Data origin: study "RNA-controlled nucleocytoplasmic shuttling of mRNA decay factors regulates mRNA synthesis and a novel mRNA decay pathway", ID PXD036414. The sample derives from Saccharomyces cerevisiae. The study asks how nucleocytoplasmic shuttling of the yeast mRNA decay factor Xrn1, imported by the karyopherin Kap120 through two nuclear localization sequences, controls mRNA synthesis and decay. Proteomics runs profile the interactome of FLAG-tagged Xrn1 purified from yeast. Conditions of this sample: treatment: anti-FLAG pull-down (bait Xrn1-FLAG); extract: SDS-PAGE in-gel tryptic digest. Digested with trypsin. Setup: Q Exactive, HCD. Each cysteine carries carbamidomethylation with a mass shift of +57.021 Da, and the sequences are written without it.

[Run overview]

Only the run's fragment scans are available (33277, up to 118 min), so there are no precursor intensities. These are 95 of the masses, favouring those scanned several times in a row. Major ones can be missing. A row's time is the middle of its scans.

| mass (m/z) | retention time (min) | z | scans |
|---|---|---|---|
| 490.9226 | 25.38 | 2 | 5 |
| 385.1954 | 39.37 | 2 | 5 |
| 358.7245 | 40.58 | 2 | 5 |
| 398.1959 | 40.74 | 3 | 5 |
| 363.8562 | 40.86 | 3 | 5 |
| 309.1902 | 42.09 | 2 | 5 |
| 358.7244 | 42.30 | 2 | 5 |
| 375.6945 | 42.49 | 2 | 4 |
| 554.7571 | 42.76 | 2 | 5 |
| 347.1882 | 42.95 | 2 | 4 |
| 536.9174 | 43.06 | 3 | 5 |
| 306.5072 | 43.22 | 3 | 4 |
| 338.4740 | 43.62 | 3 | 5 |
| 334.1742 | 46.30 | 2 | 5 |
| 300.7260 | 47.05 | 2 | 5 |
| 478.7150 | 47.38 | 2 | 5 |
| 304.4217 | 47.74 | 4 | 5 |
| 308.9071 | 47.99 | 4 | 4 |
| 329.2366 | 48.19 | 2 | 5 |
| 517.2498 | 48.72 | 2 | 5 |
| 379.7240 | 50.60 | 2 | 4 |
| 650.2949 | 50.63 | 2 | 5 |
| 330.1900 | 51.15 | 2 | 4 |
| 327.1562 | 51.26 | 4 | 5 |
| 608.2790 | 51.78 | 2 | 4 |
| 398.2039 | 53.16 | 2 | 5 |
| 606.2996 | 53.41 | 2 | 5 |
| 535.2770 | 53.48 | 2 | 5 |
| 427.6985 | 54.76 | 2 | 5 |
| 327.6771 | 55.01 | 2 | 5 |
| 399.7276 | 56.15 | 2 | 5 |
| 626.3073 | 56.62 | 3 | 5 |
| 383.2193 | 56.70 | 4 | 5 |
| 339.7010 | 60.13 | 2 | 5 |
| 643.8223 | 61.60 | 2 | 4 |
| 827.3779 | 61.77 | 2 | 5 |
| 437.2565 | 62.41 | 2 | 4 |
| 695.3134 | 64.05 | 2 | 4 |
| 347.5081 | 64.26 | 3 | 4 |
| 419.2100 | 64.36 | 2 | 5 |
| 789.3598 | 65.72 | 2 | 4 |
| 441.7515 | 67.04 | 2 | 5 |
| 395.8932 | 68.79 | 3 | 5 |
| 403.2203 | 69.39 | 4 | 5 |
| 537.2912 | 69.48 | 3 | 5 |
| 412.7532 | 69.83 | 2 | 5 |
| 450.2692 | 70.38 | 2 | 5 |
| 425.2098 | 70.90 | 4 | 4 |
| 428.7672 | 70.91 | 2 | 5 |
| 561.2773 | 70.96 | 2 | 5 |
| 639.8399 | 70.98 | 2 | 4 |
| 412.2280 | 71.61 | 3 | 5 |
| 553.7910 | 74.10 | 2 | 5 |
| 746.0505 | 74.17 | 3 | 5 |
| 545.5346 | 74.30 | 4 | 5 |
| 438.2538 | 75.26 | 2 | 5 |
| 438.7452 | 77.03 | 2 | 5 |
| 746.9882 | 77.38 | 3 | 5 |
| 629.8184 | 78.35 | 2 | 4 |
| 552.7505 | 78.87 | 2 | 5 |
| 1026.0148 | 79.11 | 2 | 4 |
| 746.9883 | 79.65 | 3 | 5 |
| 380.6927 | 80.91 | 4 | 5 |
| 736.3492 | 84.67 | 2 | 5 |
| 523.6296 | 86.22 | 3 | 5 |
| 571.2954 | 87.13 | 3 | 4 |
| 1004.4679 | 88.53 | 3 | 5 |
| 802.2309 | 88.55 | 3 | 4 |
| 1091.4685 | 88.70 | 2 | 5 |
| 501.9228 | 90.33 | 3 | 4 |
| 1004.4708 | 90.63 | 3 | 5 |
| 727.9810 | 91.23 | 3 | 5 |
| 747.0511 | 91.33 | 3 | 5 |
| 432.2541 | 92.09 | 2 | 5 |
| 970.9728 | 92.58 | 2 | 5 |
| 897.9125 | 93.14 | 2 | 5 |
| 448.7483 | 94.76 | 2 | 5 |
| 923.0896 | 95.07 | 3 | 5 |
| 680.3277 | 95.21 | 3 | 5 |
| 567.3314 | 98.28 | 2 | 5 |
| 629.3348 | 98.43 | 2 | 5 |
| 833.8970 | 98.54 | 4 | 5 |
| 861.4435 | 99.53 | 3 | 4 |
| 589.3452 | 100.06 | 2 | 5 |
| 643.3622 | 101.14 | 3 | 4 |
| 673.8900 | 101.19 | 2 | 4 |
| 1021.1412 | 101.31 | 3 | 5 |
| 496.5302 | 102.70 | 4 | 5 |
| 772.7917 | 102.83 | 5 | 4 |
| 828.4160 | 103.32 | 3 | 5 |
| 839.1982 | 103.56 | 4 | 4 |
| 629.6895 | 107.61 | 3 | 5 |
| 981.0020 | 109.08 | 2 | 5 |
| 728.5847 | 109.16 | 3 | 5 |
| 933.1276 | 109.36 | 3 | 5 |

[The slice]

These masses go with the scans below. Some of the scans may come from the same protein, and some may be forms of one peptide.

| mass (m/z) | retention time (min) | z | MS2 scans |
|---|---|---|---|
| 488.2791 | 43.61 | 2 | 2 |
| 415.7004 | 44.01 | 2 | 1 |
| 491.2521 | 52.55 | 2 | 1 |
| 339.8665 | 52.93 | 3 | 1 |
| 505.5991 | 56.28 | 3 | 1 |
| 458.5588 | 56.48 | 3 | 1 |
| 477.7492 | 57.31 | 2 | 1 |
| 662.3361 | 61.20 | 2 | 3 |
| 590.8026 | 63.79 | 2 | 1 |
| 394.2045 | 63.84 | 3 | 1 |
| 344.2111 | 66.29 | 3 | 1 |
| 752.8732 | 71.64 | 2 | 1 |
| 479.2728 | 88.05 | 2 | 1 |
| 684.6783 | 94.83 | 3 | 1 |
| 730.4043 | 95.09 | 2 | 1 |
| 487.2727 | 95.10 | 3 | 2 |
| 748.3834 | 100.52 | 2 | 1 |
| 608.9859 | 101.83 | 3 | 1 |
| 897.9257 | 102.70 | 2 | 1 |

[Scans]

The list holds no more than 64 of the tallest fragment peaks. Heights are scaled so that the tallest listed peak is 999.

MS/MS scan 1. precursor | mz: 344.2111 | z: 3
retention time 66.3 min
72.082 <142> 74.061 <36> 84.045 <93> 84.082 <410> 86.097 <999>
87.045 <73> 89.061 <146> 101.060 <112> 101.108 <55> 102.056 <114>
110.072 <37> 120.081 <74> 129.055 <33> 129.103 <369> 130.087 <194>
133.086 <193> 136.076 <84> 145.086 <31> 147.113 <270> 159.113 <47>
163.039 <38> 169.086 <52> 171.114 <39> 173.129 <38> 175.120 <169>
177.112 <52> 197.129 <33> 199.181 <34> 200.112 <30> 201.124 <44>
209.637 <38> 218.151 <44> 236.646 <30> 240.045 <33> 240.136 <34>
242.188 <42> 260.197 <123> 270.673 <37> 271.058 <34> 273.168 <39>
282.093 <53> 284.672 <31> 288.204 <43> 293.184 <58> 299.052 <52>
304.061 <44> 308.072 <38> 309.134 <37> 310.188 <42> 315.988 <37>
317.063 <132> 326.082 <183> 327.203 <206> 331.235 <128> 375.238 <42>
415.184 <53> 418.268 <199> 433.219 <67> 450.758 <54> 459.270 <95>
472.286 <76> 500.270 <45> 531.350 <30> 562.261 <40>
Top hit: IKEELSALK - 99%
From: Protein CASP (COY1, P34237)
Peak labels:
imm. L/I: 86.097
imm. K-17: 84.082
y_1-18: 129.103
y_1: 147.113
y_4: 418.268
y_1-17: 130.087
y_3: 331.235
y_2: 260.197
imm. E: 102.056
y_8^2: 459.270
imm. E-18: 84.045
imm. K: 101.108
y_8-17^2: 450.758
b_3-18^2: 177.112
b_4: 500.270
y_4-17^2: 201.124
b_2: 242.188
y_4^2: 209.637
y_1^2: 74.061
y_5: 531.350

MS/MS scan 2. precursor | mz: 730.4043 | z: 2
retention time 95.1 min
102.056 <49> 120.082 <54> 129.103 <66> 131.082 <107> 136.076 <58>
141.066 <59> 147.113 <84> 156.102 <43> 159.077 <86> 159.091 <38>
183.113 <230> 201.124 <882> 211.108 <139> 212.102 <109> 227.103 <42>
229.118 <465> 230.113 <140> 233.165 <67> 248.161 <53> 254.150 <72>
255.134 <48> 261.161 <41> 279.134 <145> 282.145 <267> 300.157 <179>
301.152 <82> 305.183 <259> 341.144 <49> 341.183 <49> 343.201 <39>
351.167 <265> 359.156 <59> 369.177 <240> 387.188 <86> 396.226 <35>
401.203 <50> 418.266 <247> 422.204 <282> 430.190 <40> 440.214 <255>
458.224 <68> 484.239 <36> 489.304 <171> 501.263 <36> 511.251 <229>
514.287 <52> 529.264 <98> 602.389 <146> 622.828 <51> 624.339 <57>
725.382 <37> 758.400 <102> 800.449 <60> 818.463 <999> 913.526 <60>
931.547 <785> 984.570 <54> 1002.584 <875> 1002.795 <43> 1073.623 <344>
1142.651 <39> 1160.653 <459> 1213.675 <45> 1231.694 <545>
Top hit: EVASAALSELALGTK - 99%
From: Importin subunit beta-4 (KAP123, P40069)
Peak labels:
y_8: 818.463
a_2: 201.124
y_10: 1002.584
y_9: 931.547
y_13: 1231.694
b_2: 229.118
y_12: 1160.653
y_11: 1073.623
b_3-18: 282.145
y_3: 305.183
b_5-18: 440.214
y_4: 418.266
b_4-18: 369.177
b_6-18: 511.251
b_3: 300.157
y_5: 489.304
y_6: 602.389
int. ASA: 230.113
b_2-18: 211.108
int. ASA-18: 212.102
int. AS-28: 131.082
b_6: 529.264
b_4: 387.188
int. AS: 159.077
y_1: 147.113
int. ASAA: 301.152
b_5: 458.224
y_1-18: 129.103
y_8-18: 800.449
int. AS-18: 141.066
b_7-18: 624.339
y_10-18: 984.570
y_2: 248.161
int. ALSE: 401.203
a_1: 102.056
y_13-18: 1213.675
int. SAAL: 343.201
y_12-18: 1142.651
a_6: 501.263

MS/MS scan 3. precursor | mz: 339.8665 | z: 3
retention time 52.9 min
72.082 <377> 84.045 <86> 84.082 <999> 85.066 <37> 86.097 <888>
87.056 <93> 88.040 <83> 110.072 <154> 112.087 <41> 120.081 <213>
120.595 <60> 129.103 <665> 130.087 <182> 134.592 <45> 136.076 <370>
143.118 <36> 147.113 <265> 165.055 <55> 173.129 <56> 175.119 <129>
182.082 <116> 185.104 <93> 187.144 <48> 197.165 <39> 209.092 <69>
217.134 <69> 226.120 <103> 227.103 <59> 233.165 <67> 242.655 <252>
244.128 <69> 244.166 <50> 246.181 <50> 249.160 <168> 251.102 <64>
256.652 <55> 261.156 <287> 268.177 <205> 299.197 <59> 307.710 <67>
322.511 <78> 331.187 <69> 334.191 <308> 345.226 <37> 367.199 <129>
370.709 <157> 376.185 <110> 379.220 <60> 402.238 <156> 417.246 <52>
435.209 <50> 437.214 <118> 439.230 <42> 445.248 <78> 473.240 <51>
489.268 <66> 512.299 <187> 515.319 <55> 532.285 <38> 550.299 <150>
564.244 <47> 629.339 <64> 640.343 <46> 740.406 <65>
Top hit: KRPFLDNK - 99%
From: Uncharacterized protein YOL098C (YOL098C, Q12496)
Peak labels:
imm. K-17: 84.082
imm. L/I: 86.097
y_1-18: 129.103
parent-17^3: 334.191
y_2: 261.156
y_1: 147.113
imm. F: 120.081
b_2-17: 268.177
b_4-17: 512.299
y_1-17: 130.087
b_6-17^2: 370.709
y_6^2: 367.199
y_3: 376.185
imm. N: 87.056
imm. D: 88.040
y_7^2: 445.248
y_2-17: 244.128
y_4: 489.268
b_6-17: 740.406
b_6^2: 379.220
b_4-17^2: 256.652
int. PFLD: 473.240
b_2-17^2: 134.592
imm. R-17: 112.087

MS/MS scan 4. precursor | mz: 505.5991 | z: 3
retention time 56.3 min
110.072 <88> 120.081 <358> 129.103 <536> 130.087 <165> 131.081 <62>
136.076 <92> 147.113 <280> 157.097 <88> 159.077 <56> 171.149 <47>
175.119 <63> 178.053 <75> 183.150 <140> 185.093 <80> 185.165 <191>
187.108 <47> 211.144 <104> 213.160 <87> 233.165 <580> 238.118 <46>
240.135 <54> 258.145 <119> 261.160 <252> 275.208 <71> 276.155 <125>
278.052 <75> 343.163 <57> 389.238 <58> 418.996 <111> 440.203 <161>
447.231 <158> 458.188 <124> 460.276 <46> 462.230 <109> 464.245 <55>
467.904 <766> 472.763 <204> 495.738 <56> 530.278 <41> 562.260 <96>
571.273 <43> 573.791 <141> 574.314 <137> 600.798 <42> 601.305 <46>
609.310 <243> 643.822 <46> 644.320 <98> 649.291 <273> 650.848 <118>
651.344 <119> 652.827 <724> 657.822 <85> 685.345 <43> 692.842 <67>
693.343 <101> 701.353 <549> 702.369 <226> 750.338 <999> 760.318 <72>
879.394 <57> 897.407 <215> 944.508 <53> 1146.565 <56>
Top hit: LPSASDNKQNALEK - 99%
From: Protein SSD1 (SSD1, P24276)
Peak labels:
y_13^3: 467.904
y_12^2: 652.827
y_13^2: 701.353
y_1-18: 129.103
y_1: 147.113
y_11^2: 609.310
y_6: 702.369
y_8^2: 472.763
y_1-17: 130.087
y_10^2: 573.791
a_2: 183.150
y_5: 574.314
y_2: 276.155
int. PSASD: 458.188
y_2-18: 258.145
b_9-18^2: 462.230
b_2: 211.144
y_13-17^2 M+1: 693.343
y_12-17^2: 644.320
y_13-17^2: 692.842
y_3: 389.238
int. PSAS: 343.163
y_10: 1146.565
y_8-17^2: 464.245
y_8: 944.508
y_12-18^2: 643.822
y_4: 460.276
b_6: 571.273
y_6-17: 685.345
y_11-17^2: 600.798
y_9^2: 530.278
Probably co-isolated: IFTSDSANR [z=2] - y_1 175.119, b_2 261.160, y_4 447.231, y_5 562.260, y_6 649.291, y_7 750.338, y_8 897.407

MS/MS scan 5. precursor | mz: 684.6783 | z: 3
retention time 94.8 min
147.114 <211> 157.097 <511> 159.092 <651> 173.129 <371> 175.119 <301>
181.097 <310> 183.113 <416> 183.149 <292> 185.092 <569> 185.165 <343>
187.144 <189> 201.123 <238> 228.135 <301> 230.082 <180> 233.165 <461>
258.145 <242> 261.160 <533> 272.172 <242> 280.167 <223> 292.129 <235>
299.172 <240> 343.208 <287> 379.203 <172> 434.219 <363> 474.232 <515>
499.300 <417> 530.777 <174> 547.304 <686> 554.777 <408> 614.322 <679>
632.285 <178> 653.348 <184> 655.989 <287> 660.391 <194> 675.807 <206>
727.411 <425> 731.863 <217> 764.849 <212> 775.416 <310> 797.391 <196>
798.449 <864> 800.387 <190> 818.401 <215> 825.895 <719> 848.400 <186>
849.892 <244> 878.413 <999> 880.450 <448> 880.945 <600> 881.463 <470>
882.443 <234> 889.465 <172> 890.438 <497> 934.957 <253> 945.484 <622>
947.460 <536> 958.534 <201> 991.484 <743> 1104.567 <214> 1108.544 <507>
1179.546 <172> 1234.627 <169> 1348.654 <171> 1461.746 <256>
Top hit: LHHDTTLELTDDILCVR as its M+1 isotope - 99%
From: U3 small nucleolar RNA-associated protein 12 (DIP2, Q12220)
Peak labels:
y_8: 991.484
y_4: 547.304
b_8: 947.460
b_8^2: 474.232
y_7: 890.438
y_3: 434.219
y_6: 775.416
y_1: 175.119
b_7: 818.401
y_9: 1104.567
y_5: 660.391
b_9^2: 530.777
y_6-18^2: 379.203

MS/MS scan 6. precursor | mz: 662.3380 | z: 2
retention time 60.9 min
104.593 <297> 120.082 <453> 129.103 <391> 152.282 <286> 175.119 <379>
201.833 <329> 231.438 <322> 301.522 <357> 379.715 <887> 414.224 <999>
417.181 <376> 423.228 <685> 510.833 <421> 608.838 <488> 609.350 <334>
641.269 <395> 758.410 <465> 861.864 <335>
Top hit: no peptide assigned

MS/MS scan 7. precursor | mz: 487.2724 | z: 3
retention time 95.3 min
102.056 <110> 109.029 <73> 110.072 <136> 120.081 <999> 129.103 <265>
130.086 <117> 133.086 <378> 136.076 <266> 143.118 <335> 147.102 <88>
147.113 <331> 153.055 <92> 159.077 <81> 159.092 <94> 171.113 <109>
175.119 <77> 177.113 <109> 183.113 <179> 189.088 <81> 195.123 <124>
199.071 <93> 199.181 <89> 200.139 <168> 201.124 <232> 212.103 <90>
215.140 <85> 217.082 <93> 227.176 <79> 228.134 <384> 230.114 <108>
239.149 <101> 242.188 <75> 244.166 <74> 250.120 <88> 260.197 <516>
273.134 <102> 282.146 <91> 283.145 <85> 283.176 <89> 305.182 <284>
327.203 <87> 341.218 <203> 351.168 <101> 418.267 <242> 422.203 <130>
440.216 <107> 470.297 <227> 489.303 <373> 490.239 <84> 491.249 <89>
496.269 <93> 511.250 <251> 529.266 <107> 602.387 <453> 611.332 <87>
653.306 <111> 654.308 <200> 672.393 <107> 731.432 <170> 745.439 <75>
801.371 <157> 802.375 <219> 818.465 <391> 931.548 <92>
The same neutral mass as scan 2, at another charge and at about the same time. Recurring here: that scan's b_6, y_1, y_3, y_4, y_5, y_6, y_8 and y_9.
Top hit: EVASAALSELALGTK - 99%
From: Importin subunit beta-4 (KAP123, P40069)
Peak labels:
y_6: 602.387
y_8: 818.465
y_5: 489.303
y_1: 147.113
y_3: 305.182
y_1-18: 129.103
b_6-18: 511.250
y_4: 418.267
a_2: 201.124
y_7: 731.432
y_1-17: 130.086
a_1: 102.056
int. ASA: 230.114
b_6: 529.266
b_5-18: 440.216
y_9: 931.548
b_3-18: 282.146
int. ASA-18: 212.103

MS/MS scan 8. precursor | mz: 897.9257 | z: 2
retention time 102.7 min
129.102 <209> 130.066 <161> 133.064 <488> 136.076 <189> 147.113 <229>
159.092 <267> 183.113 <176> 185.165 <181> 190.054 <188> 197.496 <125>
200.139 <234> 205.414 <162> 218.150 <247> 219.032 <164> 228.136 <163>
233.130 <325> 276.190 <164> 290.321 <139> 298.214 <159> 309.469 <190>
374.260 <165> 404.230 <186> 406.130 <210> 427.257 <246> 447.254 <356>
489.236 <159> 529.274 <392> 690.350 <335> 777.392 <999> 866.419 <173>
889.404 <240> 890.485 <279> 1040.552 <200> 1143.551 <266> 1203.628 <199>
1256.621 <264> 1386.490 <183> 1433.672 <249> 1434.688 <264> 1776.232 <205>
Top hit: (+42.01)-M(+15.99)DTSVYSHALDIWAK - 99%
From: Protein CASP (COY1, P34237)
Peak labels:
imm. W: 159.092
y_2: 218.150
parent-17^2: 889.404
y_2-18: 200.139
y_1: 147.113
b_3: 406.130
y_1-18: 129.102
y_9: 1040.552
y_10: 1203.628
imm. Y: 136.076
b_1: 190.054
y_3: 404.230

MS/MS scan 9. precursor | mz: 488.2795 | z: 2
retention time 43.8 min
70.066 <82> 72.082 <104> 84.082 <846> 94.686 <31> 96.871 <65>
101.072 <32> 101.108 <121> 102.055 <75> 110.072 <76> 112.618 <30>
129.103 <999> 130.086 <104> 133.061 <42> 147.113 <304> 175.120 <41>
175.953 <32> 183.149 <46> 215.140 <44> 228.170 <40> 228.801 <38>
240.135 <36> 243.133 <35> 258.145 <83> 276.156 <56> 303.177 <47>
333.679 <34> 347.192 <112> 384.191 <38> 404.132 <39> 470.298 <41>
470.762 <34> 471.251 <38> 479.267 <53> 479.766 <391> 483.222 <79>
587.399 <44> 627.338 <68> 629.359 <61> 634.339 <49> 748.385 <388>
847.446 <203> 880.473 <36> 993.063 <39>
Top hit: KVNSTVAEK - 99%
From: Protein SSD1 (SSD1, P24276)
Peak labels:
y_1-18: 129.103
imm. K-17: 84.082
parent-17^2: 479.766
y_7: 748.385
y_1: 147.113
y_8: 847.446
a_1: 101.108
y_3: 347.192
imm. V: 72.082
y_1-17: 130.086
y_2-18: 258.145
imm. E: 102.055
b_6: 629.359
y_2: 276.156
parent-18^2: 479.267
y_6: 634.339
b_2: 228.170

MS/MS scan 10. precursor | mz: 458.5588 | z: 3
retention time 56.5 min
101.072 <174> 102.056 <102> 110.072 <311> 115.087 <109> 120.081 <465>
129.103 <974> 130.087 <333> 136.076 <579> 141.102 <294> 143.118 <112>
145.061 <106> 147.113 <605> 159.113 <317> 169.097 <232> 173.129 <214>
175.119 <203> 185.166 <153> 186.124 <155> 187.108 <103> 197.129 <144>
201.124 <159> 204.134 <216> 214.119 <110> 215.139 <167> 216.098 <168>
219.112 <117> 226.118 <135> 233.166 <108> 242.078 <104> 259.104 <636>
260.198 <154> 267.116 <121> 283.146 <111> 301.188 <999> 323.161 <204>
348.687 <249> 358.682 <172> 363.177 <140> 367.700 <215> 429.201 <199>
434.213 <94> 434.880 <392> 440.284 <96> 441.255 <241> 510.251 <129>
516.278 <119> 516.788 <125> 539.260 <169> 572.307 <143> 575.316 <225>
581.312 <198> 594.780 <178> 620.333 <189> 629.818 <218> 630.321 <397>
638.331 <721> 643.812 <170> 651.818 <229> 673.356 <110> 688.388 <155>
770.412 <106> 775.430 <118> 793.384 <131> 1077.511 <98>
Top hit: APQHFYNSQPGK - 99%
From: Acetyl-coenzyme A synthetase 2 (ACS2, P52910)
Peak labels:
y_3: 301.188
y_1-18: 129.103
y_1: 147.113
imm. Y: 136.076
imm. F: 120.081
y_6: 630.321
y_11^3: 434.880
y_1-17: 130.087
imm. H: 110.072
a_2: 141.102
b_2: 169.097
y_11^2: 651.818
y_2: 204.134
y_10-17^2: 594.780
imm. Q: 101.072
y_9^2: 539.260
y_2-18: 186.124
int. PQH: 363.177
y_7: 793.384
y_5: 516.278
y_2-17: 187.108
y_9: 1077.511
b_4: 434.213

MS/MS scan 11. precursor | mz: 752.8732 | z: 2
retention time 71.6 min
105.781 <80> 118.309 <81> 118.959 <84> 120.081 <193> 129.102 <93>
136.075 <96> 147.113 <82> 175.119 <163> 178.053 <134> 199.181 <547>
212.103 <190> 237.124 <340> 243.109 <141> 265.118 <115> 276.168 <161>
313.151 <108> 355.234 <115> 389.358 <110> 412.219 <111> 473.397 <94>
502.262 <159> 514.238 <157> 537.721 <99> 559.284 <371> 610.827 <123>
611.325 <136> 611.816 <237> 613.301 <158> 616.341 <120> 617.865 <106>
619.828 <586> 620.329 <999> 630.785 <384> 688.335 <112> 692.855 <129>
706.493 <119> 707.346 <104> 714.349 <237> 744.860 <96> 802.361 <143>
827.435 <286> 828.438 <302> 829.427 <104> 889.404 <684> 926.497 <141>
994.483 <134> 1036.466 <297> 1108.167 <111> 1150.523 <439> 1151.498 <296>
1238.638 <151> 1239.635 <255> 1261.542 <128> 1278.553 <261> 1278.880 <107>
Top hit: LIQNFSNEGPETR - 99%
From: AP-3 complex subunit beta (APL6, P46682)
Peak labels:
y_8: 889.404
a_2: 199.181
y_10: 1150.523
y_11-18^2: 630.785
y_5: 559.284
y_9: 1036.466
y_11: 1278.553
imm. F: 120.081
y_1: 175.119
y_2: 276.168
y_4: 502.262
y_7: 802.361
y_11-17: 1261.542
b_5: 616.341
b_3: 355.234
y_6: 688.335

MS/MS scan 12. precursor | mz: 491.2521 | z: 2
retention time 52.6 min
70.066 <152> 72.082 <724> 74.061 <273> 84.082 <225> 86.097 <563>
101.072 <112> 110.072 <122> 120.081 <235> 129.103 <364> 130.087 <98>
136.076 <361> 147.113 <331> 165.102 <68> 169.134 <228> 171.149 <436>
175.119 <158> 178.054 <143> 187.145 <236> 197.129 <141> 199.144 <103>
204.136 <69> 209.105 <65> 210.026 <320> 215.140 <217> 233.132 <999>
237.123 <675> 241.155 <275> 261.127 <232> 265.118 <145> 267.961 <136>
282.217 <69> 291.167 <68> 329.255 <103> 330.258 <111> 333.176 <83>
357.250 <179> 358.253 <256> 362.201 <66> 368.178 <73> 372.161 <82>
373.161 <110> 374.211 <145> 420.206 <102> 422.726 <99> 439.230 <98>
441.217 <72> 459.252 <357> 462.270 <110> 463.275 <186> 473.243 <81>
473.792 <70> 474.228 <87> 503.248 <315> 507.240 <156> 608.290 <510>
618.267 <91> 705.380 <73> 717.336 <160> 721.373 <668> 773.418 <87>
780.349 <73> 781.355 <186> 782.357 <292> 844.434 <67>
Top hit: M(+15.99)IITSSADK - 99%
From: U3 small nucleolar RNA-associated protein 12 (DIP2, Q12220)
Peak labels:
a_2: 233.132
y_7: 721.373
imm. L/I: 86.097
y_6: 608.290
y_1-18: 129.103
parent-64^2: 459.252
y_1: 147.113
imm. T: 74.061
b_2: 261.127
imm. K-17: 84.082
y_5: 507.240
b_3: 374.211
b_2-64: 197.129
y_4: 420.206
y_1-17: 130.087
y_3: 333.176

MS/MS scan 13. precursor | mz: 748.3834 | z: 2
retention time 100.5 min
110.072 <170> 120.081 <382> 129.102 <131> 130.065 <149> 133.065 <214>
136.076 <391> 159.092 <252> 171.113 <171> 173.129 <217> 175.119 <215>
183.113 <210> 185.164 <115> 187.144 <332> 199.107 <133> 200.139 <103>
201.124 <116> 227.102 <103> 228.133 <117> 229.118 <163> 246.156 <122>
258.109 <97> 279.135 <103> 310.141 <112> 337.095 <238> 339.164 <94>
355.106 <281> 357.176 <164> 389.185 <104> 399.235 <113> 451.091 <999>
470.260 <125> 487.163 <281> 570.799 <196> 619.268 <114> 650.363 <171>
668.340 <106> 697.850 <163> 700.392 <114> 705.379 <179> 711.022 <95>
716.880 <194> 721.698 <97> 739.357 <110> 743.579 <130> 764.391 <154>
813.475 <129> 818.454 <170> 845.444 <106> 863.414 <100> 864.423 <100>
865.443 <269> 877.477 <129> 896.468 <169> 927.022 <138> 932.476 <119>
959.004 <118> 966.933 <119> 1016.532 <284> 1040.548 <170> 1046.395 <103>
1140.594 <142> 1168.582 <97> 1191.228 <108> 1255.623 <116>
Top hit: TPEQYIM(+15.99)DTLLR - 90%
From: U3 small nucleolar RNA-associated protein 12 (DIP2, Q12220)
Peak labels:
imm. Y: 136.076
y_1: 175.119
a_2: 171.113
y_8: 1040.548
y_11^2: 697.850
y_6: 764.391
b_2: 199.107
y_7: 877.477
y_7-64: 813.475
b_5: 619.268
y_6-64: 700.392
b_3-18: 310.141
parent-18^2: 739.357
y_9: 1168.582

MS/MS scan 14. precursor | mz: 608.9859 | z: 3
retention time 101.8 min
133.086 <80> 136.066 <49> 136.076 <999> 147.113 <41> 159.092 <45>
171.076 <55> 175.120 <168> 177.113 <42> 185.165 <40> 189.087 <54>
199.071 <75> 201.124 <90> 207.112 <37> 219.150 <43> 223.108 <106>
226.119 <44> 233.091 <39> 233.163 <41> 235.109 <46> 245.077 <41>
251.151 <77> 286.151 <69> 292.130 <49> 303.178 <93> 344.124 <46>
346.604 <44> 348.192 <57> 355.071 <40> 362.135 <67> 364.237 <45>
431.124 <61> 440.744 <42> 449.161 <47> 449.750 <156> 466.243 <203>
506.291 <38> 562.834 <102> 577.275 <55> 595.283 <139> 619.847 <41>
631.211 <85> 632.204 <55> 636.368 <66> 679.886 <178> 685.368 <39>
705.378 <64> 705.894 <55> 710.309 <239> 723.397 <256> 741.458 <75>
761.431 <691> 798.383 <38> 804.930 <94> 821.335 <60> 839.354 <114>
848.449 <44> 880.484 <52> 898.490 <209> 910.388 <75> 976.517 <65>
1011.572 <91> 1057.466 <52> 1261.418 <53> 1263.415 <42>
Top hit: ESYSSFILHPFQTIR - 90%
From: U3 small nucleolar RNA-associated protein 12 (DIP2, Q12220)
Peak labels:
imm. Y: 136.076
y_6: 761.431
y_12^2: 723.397
y_7: 898.490
y_11^2: 679.886
y_1: 175.120
y_7^2: 449.750
y_9^2: 562.834
y_13^2: 804.930
y_8: 1011.572
int. LH: 251.151
b_2-18: 199.071
b_3-18: 362.135
y_10^2: 636.368
int. SFI: 348.192
a_2: 189.087
y_7-18: 880.484
int. SF: 235.109
int. ILH: 364.237
y_14^2: 848.449
y_7-18^2: 440.744
y_8^2: 506.291
int. SF-28: 207.112

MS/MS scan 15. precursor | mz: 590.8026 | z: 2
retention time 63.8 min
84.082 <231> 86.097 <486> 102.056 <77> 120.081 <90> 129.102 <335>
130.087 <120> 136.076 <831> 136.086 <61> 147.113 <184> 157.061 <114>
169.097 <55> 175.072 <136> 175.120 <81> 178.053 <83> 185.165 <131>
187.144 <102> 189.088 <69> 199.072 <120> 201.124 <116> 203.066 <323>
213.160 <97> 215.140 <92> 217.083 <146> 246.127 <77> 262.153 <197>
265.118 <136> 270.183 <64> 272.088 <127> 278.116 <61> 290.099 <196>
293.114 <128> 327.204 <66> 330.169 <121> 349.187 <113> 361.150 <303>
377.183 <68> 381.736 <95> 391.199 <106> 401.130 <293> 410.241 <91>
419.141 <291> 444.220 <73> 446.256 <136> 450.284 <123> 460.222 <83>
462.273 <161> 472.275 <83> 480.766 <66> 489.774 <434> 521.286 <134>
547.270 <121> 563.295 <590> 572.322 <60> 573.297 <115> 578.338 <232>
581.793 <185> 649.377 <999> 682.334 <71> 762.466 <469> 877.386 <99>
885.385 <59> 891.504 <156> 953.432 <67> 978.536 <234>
Top hit: SDSEIAQFRK - 99%
From: ATP-dependent RNA helicase DBP2 (DBP2, P24783)
Peak labels:
y_5: 649.377
imm. L/I: 86.097
y_6: 762.466
y_8^2: 489.774
y_1-18: 129.102
b_2: 203.066
b_4-18: 401.130
b_4: 419.141
y_8: 978.536
y_4: 578.338
imm. K-17: 84.082
b_3: 290.099
parent-18^2: 581.793
y_1: 147.113
y_7: 891.504
int. SE: 217.083
y_7^2: 446.256
a_2: 175.072
b_3-18: 272.088
y_3: 450.284
int. SEI: 330.169
y_1-17: 130.087
int. SE-18: 199.072
y_6^2: 381.736
imm. F: 120.081
imm. E: 102.056
int. SE-28: 189.088
y_8-18^2: 480.766

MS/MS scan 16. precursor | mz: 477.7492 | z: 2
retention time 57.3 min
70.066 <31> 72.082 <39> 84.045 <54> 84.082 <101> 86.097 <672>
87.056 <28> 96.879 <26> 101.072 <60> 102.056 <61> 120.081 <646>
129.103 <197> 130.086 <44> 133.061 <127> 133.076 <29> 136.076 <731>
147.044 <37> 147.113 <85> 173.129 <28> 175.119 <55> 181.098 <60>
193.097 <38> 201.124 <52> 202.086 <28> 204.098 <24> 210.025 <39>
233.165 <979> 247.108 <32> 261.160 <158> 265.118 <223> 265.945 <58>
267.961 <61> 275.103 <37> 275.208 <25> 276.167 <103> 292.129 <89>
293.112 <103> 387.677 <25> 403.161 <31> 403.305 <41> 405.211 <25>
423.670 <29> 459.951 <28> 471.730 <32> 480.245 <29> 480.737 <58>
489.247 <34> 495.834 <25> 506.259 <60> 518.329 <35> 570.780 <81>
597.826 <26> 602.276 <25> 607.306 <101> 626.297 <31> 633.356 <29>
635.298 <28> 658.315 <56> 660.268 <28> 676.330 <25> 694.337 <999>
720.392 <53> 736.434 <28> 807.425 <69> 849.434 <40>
Top hit: FISTTETR - 99%
From: Protein SSD1 (SSD1, P24276)
Peak labels:
y_6: 694.337
a_2: 233.165
imm. L/I: 86.097
imm. F: 120.081
b_2: 261.160
y_2: 276.167
y_5: 607.306
y_7: 807.425
imm. E: 102.056
y_4: 506.259
y_1: 175.119
imm. E-18: 84.045
int. IS: 201.124
int. IS-28: 173.129
y_3: 405.211
y_6-18: 676.330

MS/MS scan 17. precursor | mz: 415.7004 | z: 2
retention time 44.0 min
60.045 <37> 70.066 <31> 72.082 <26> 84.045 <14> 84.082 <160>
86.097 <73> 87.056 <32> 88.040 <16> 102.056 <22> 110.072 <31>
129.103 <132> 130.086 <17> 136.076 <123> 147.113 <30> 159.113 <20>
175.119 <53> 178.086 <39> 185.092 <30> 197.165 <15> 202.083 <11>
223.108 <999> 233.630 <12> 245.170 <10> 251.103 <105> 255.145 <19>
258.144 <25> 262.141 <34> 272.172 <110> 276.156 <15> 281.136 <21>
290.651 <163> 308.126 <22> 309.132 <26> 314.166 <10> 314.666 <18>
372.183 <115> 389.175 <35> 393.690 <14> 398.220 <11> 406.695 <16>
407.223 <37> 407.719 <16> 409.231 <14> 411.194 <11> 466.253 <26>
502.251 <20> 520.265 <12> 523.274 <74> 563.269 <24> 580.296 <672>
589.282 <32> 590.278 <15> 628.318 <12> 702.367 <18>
Top hit: SYGGGHPR - 99%
From: ATP-dependent RNA helicase DBP2 (DBP2, P24783)
Peak labels:
a_2: 223.108
y_6: 580.296
y_6^2: 290.651
imm. Y: 136.076
y_7^2: 372.183
y_2: 272.172
b_2: 251.103
y_5: 523.274
y_1: 175.119
a_1: 60.045
y_5^2: 262.141
imm. P: 70.066
imm. H: 110.072
y_4: 466.253
int. GGGH: 309.132
y_6-17: 563.269
b_3: 308.126
y_2-17: 255.145
parent-18^2: 406.695
y_3: 409.231
y_4^2: 233.630

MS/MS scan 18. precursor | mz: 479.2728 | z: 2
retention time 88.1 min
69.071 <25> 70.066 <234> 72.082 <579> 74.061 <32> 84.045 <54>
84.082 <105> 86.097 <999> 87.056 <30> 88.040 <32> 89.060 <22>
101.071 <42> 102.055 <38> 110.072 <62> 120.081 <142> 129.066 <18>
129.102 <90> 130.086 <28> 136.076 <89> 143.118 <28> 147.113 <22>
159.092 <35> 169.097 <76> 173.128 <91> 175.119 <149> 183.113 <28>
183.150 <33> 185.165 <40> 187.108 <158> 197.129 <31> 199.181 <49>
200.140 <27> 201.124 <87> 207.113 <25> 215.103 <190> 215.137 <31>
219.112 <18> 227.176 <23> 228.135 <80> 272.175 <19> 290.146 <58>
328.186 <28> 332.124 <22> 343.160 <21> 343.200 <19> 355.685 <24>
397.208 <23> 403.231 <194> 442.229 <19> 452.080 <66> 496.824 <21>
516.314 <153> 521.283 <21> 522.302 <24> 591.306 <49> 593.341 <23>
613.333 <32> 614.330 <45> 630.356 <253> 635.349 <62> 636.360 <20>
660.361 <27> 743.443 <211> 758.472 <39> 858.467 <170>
Top hit: VDLNILDR - 99%
From: Protein SSD1 (SSD1, P24276)
Peak labels:
imm. L/I: 86.097
imm. V: 72.082
y_5: 630.356
y_6: 743.443
y_3: 403.231
b_2: 215.103
y_7: 858.467
a_2: 187.108
y_4: 516.314
y_1: 175.119
int. LN: 228.135
y_2: 290.146
int. IL-28: 199.181
y_5-17: 613.333
imm. D: 88.040
imm. N: 87.056
b_3: 328.186
int. LN-28: 200.140
int. IL: 227.176
int. DLN: 343.160
b_4: 442.229

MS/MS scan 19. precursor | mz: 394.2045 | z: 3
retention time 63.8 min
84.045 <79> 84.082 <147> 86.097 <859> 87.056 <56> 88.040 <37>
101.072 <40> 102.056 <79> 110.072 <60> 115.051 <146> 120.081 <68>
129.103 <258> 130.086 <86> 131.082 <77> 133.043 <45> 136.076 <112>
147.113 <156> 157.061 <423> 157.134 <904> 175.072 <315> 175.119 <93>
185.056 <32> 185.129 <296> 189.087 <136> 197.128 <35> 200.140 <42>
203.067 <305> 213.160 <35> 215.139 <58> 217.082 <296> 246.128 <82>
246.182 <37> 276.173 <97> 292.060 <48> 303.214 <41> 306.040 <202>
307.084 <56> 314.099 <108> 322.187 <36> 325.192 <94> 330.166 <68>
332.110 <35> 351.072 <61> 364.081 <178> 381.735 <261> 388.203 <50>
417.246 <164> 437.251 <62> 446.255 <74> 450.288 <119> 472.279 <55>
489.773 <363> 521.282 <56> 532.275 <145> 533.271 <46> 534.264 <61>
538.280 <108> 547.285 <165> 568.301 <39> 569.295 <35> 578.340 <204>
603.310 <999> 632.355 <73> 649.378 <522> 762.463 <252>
The same neutral mass as scan 15, at another charge and at about the same time. Recurring here: that scan's b_2, y_1, y_4, y_5, y_6, y_6^2, y_7^2 and y_8^2.
Top hit: SDSEIAQFRK - 99%
From: ATP-dependent RNA helicase DBP2 (DBP2, P24783)
Peak labels:
int. IA-28: 157.134
imm. L/I: 86.097
y_5: 649.378
y_8^2: 489.773
a_2: 175.072
b_2: 203.067
int. IA: 185.129
int. SE: 217.082
y_6^2: 381.735
y_1-18: 129.103
y_6: 762.463
y_4: 578.340
y_9^2: 547.285
y_1: 147.113
imm. K-17: 84.082
int. SE-28: 189.087
int. DSE-18: 314.099
y_9-18^2: 538.280
y_5^2: 325.192
y_1-17: 130.086
imm. E-18: 84.045
imm. E: 102.056
y_7^2: 446.255
y_5-17: 632.355
int. SEI: 330.166
imm. F: 120.081
y_7-18^2: 437.251
parent-18^3: 388.203
y_2: 303.214
imm. Q: 101.072
imm. D: 88.040
int. DSE: 332.110
b_2-18: 185.056

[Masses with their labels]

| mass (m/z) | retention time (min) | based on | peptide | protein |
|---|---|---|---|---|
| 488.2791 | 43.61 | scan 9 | KVNSTVAEK | SSD1 |
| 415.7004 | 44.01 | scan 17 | SYGGGHPR | DBP2 |
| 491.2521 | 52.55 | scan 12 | M(+15.99)IITSSADK | DIP2 |
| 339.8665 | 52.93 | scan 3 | KRPFLDNK | YOL098C |
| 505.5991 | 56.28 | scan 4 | LPSASDNKQNALEK | SSD1 |
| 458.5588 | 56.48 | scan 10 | APQHFYNSQPGK | ACS2 |
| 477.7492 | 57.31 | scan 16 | FISTTETR | SSD1 |
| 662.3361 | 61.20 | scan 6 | no label | - |
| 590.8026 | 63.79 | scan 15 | SDSEIAQFRK | DBP2 |
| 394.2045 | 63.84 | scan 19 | SDSEIAQFRK | DBP2 |
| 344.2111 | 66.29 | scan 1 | IKEELSALK | COY1 |
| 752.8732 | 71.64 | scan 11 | LIQNFSNEGPETR | APL6 |
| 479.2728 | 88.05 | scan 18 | VDLNILDR | SSD1 |
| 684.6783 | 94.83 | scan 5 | LHHDTTLELTDDILCVR as its M+1 isotope | DIP2 |
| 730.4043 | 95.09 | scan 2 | EVASAALSELALGTK | KAP123 |
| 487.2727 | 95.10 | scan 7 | EVASAALSELALGTK | KAP123 |
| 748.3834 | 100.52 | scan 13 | TPEQYIM(+15.99)DTLLR | DIP2 |
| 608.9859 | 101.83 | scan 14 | ESYSSFILHPFQTIR | DIP2 |
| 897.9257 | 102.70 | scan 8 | (+42.01)-M(+15.99)DTSVYSHALDIWAK | COY1 |

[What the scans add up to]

- Scans 1 and 8: 2 peptides of Protein CASP (COY1, P34237). These scans cover residues 1-15 and 345-353 of its 679 residues.
- Scans 4, 9, 16 and 18: 4 peptides of Protein SSD1 (SSD1, P24276). These scans cover residues 869-876, 889-897 and 1186-1207 of its 1250 residues.
- Scans 5, 12, 13 and 14: 4 peptides of U3 small nucleolar RNA-associated protein 12 (DIP2, Q12220). These scans cover residues 319-333, 522-538, 587-595 and 800-811 of its 943 residues.
- Scans 15, 17 and 19: 2 peptides of ATP-dependent RNA helicase DBP2 (DBP2, P24783). These scans cover residues 88-97 and 497-504 of its 546 residues.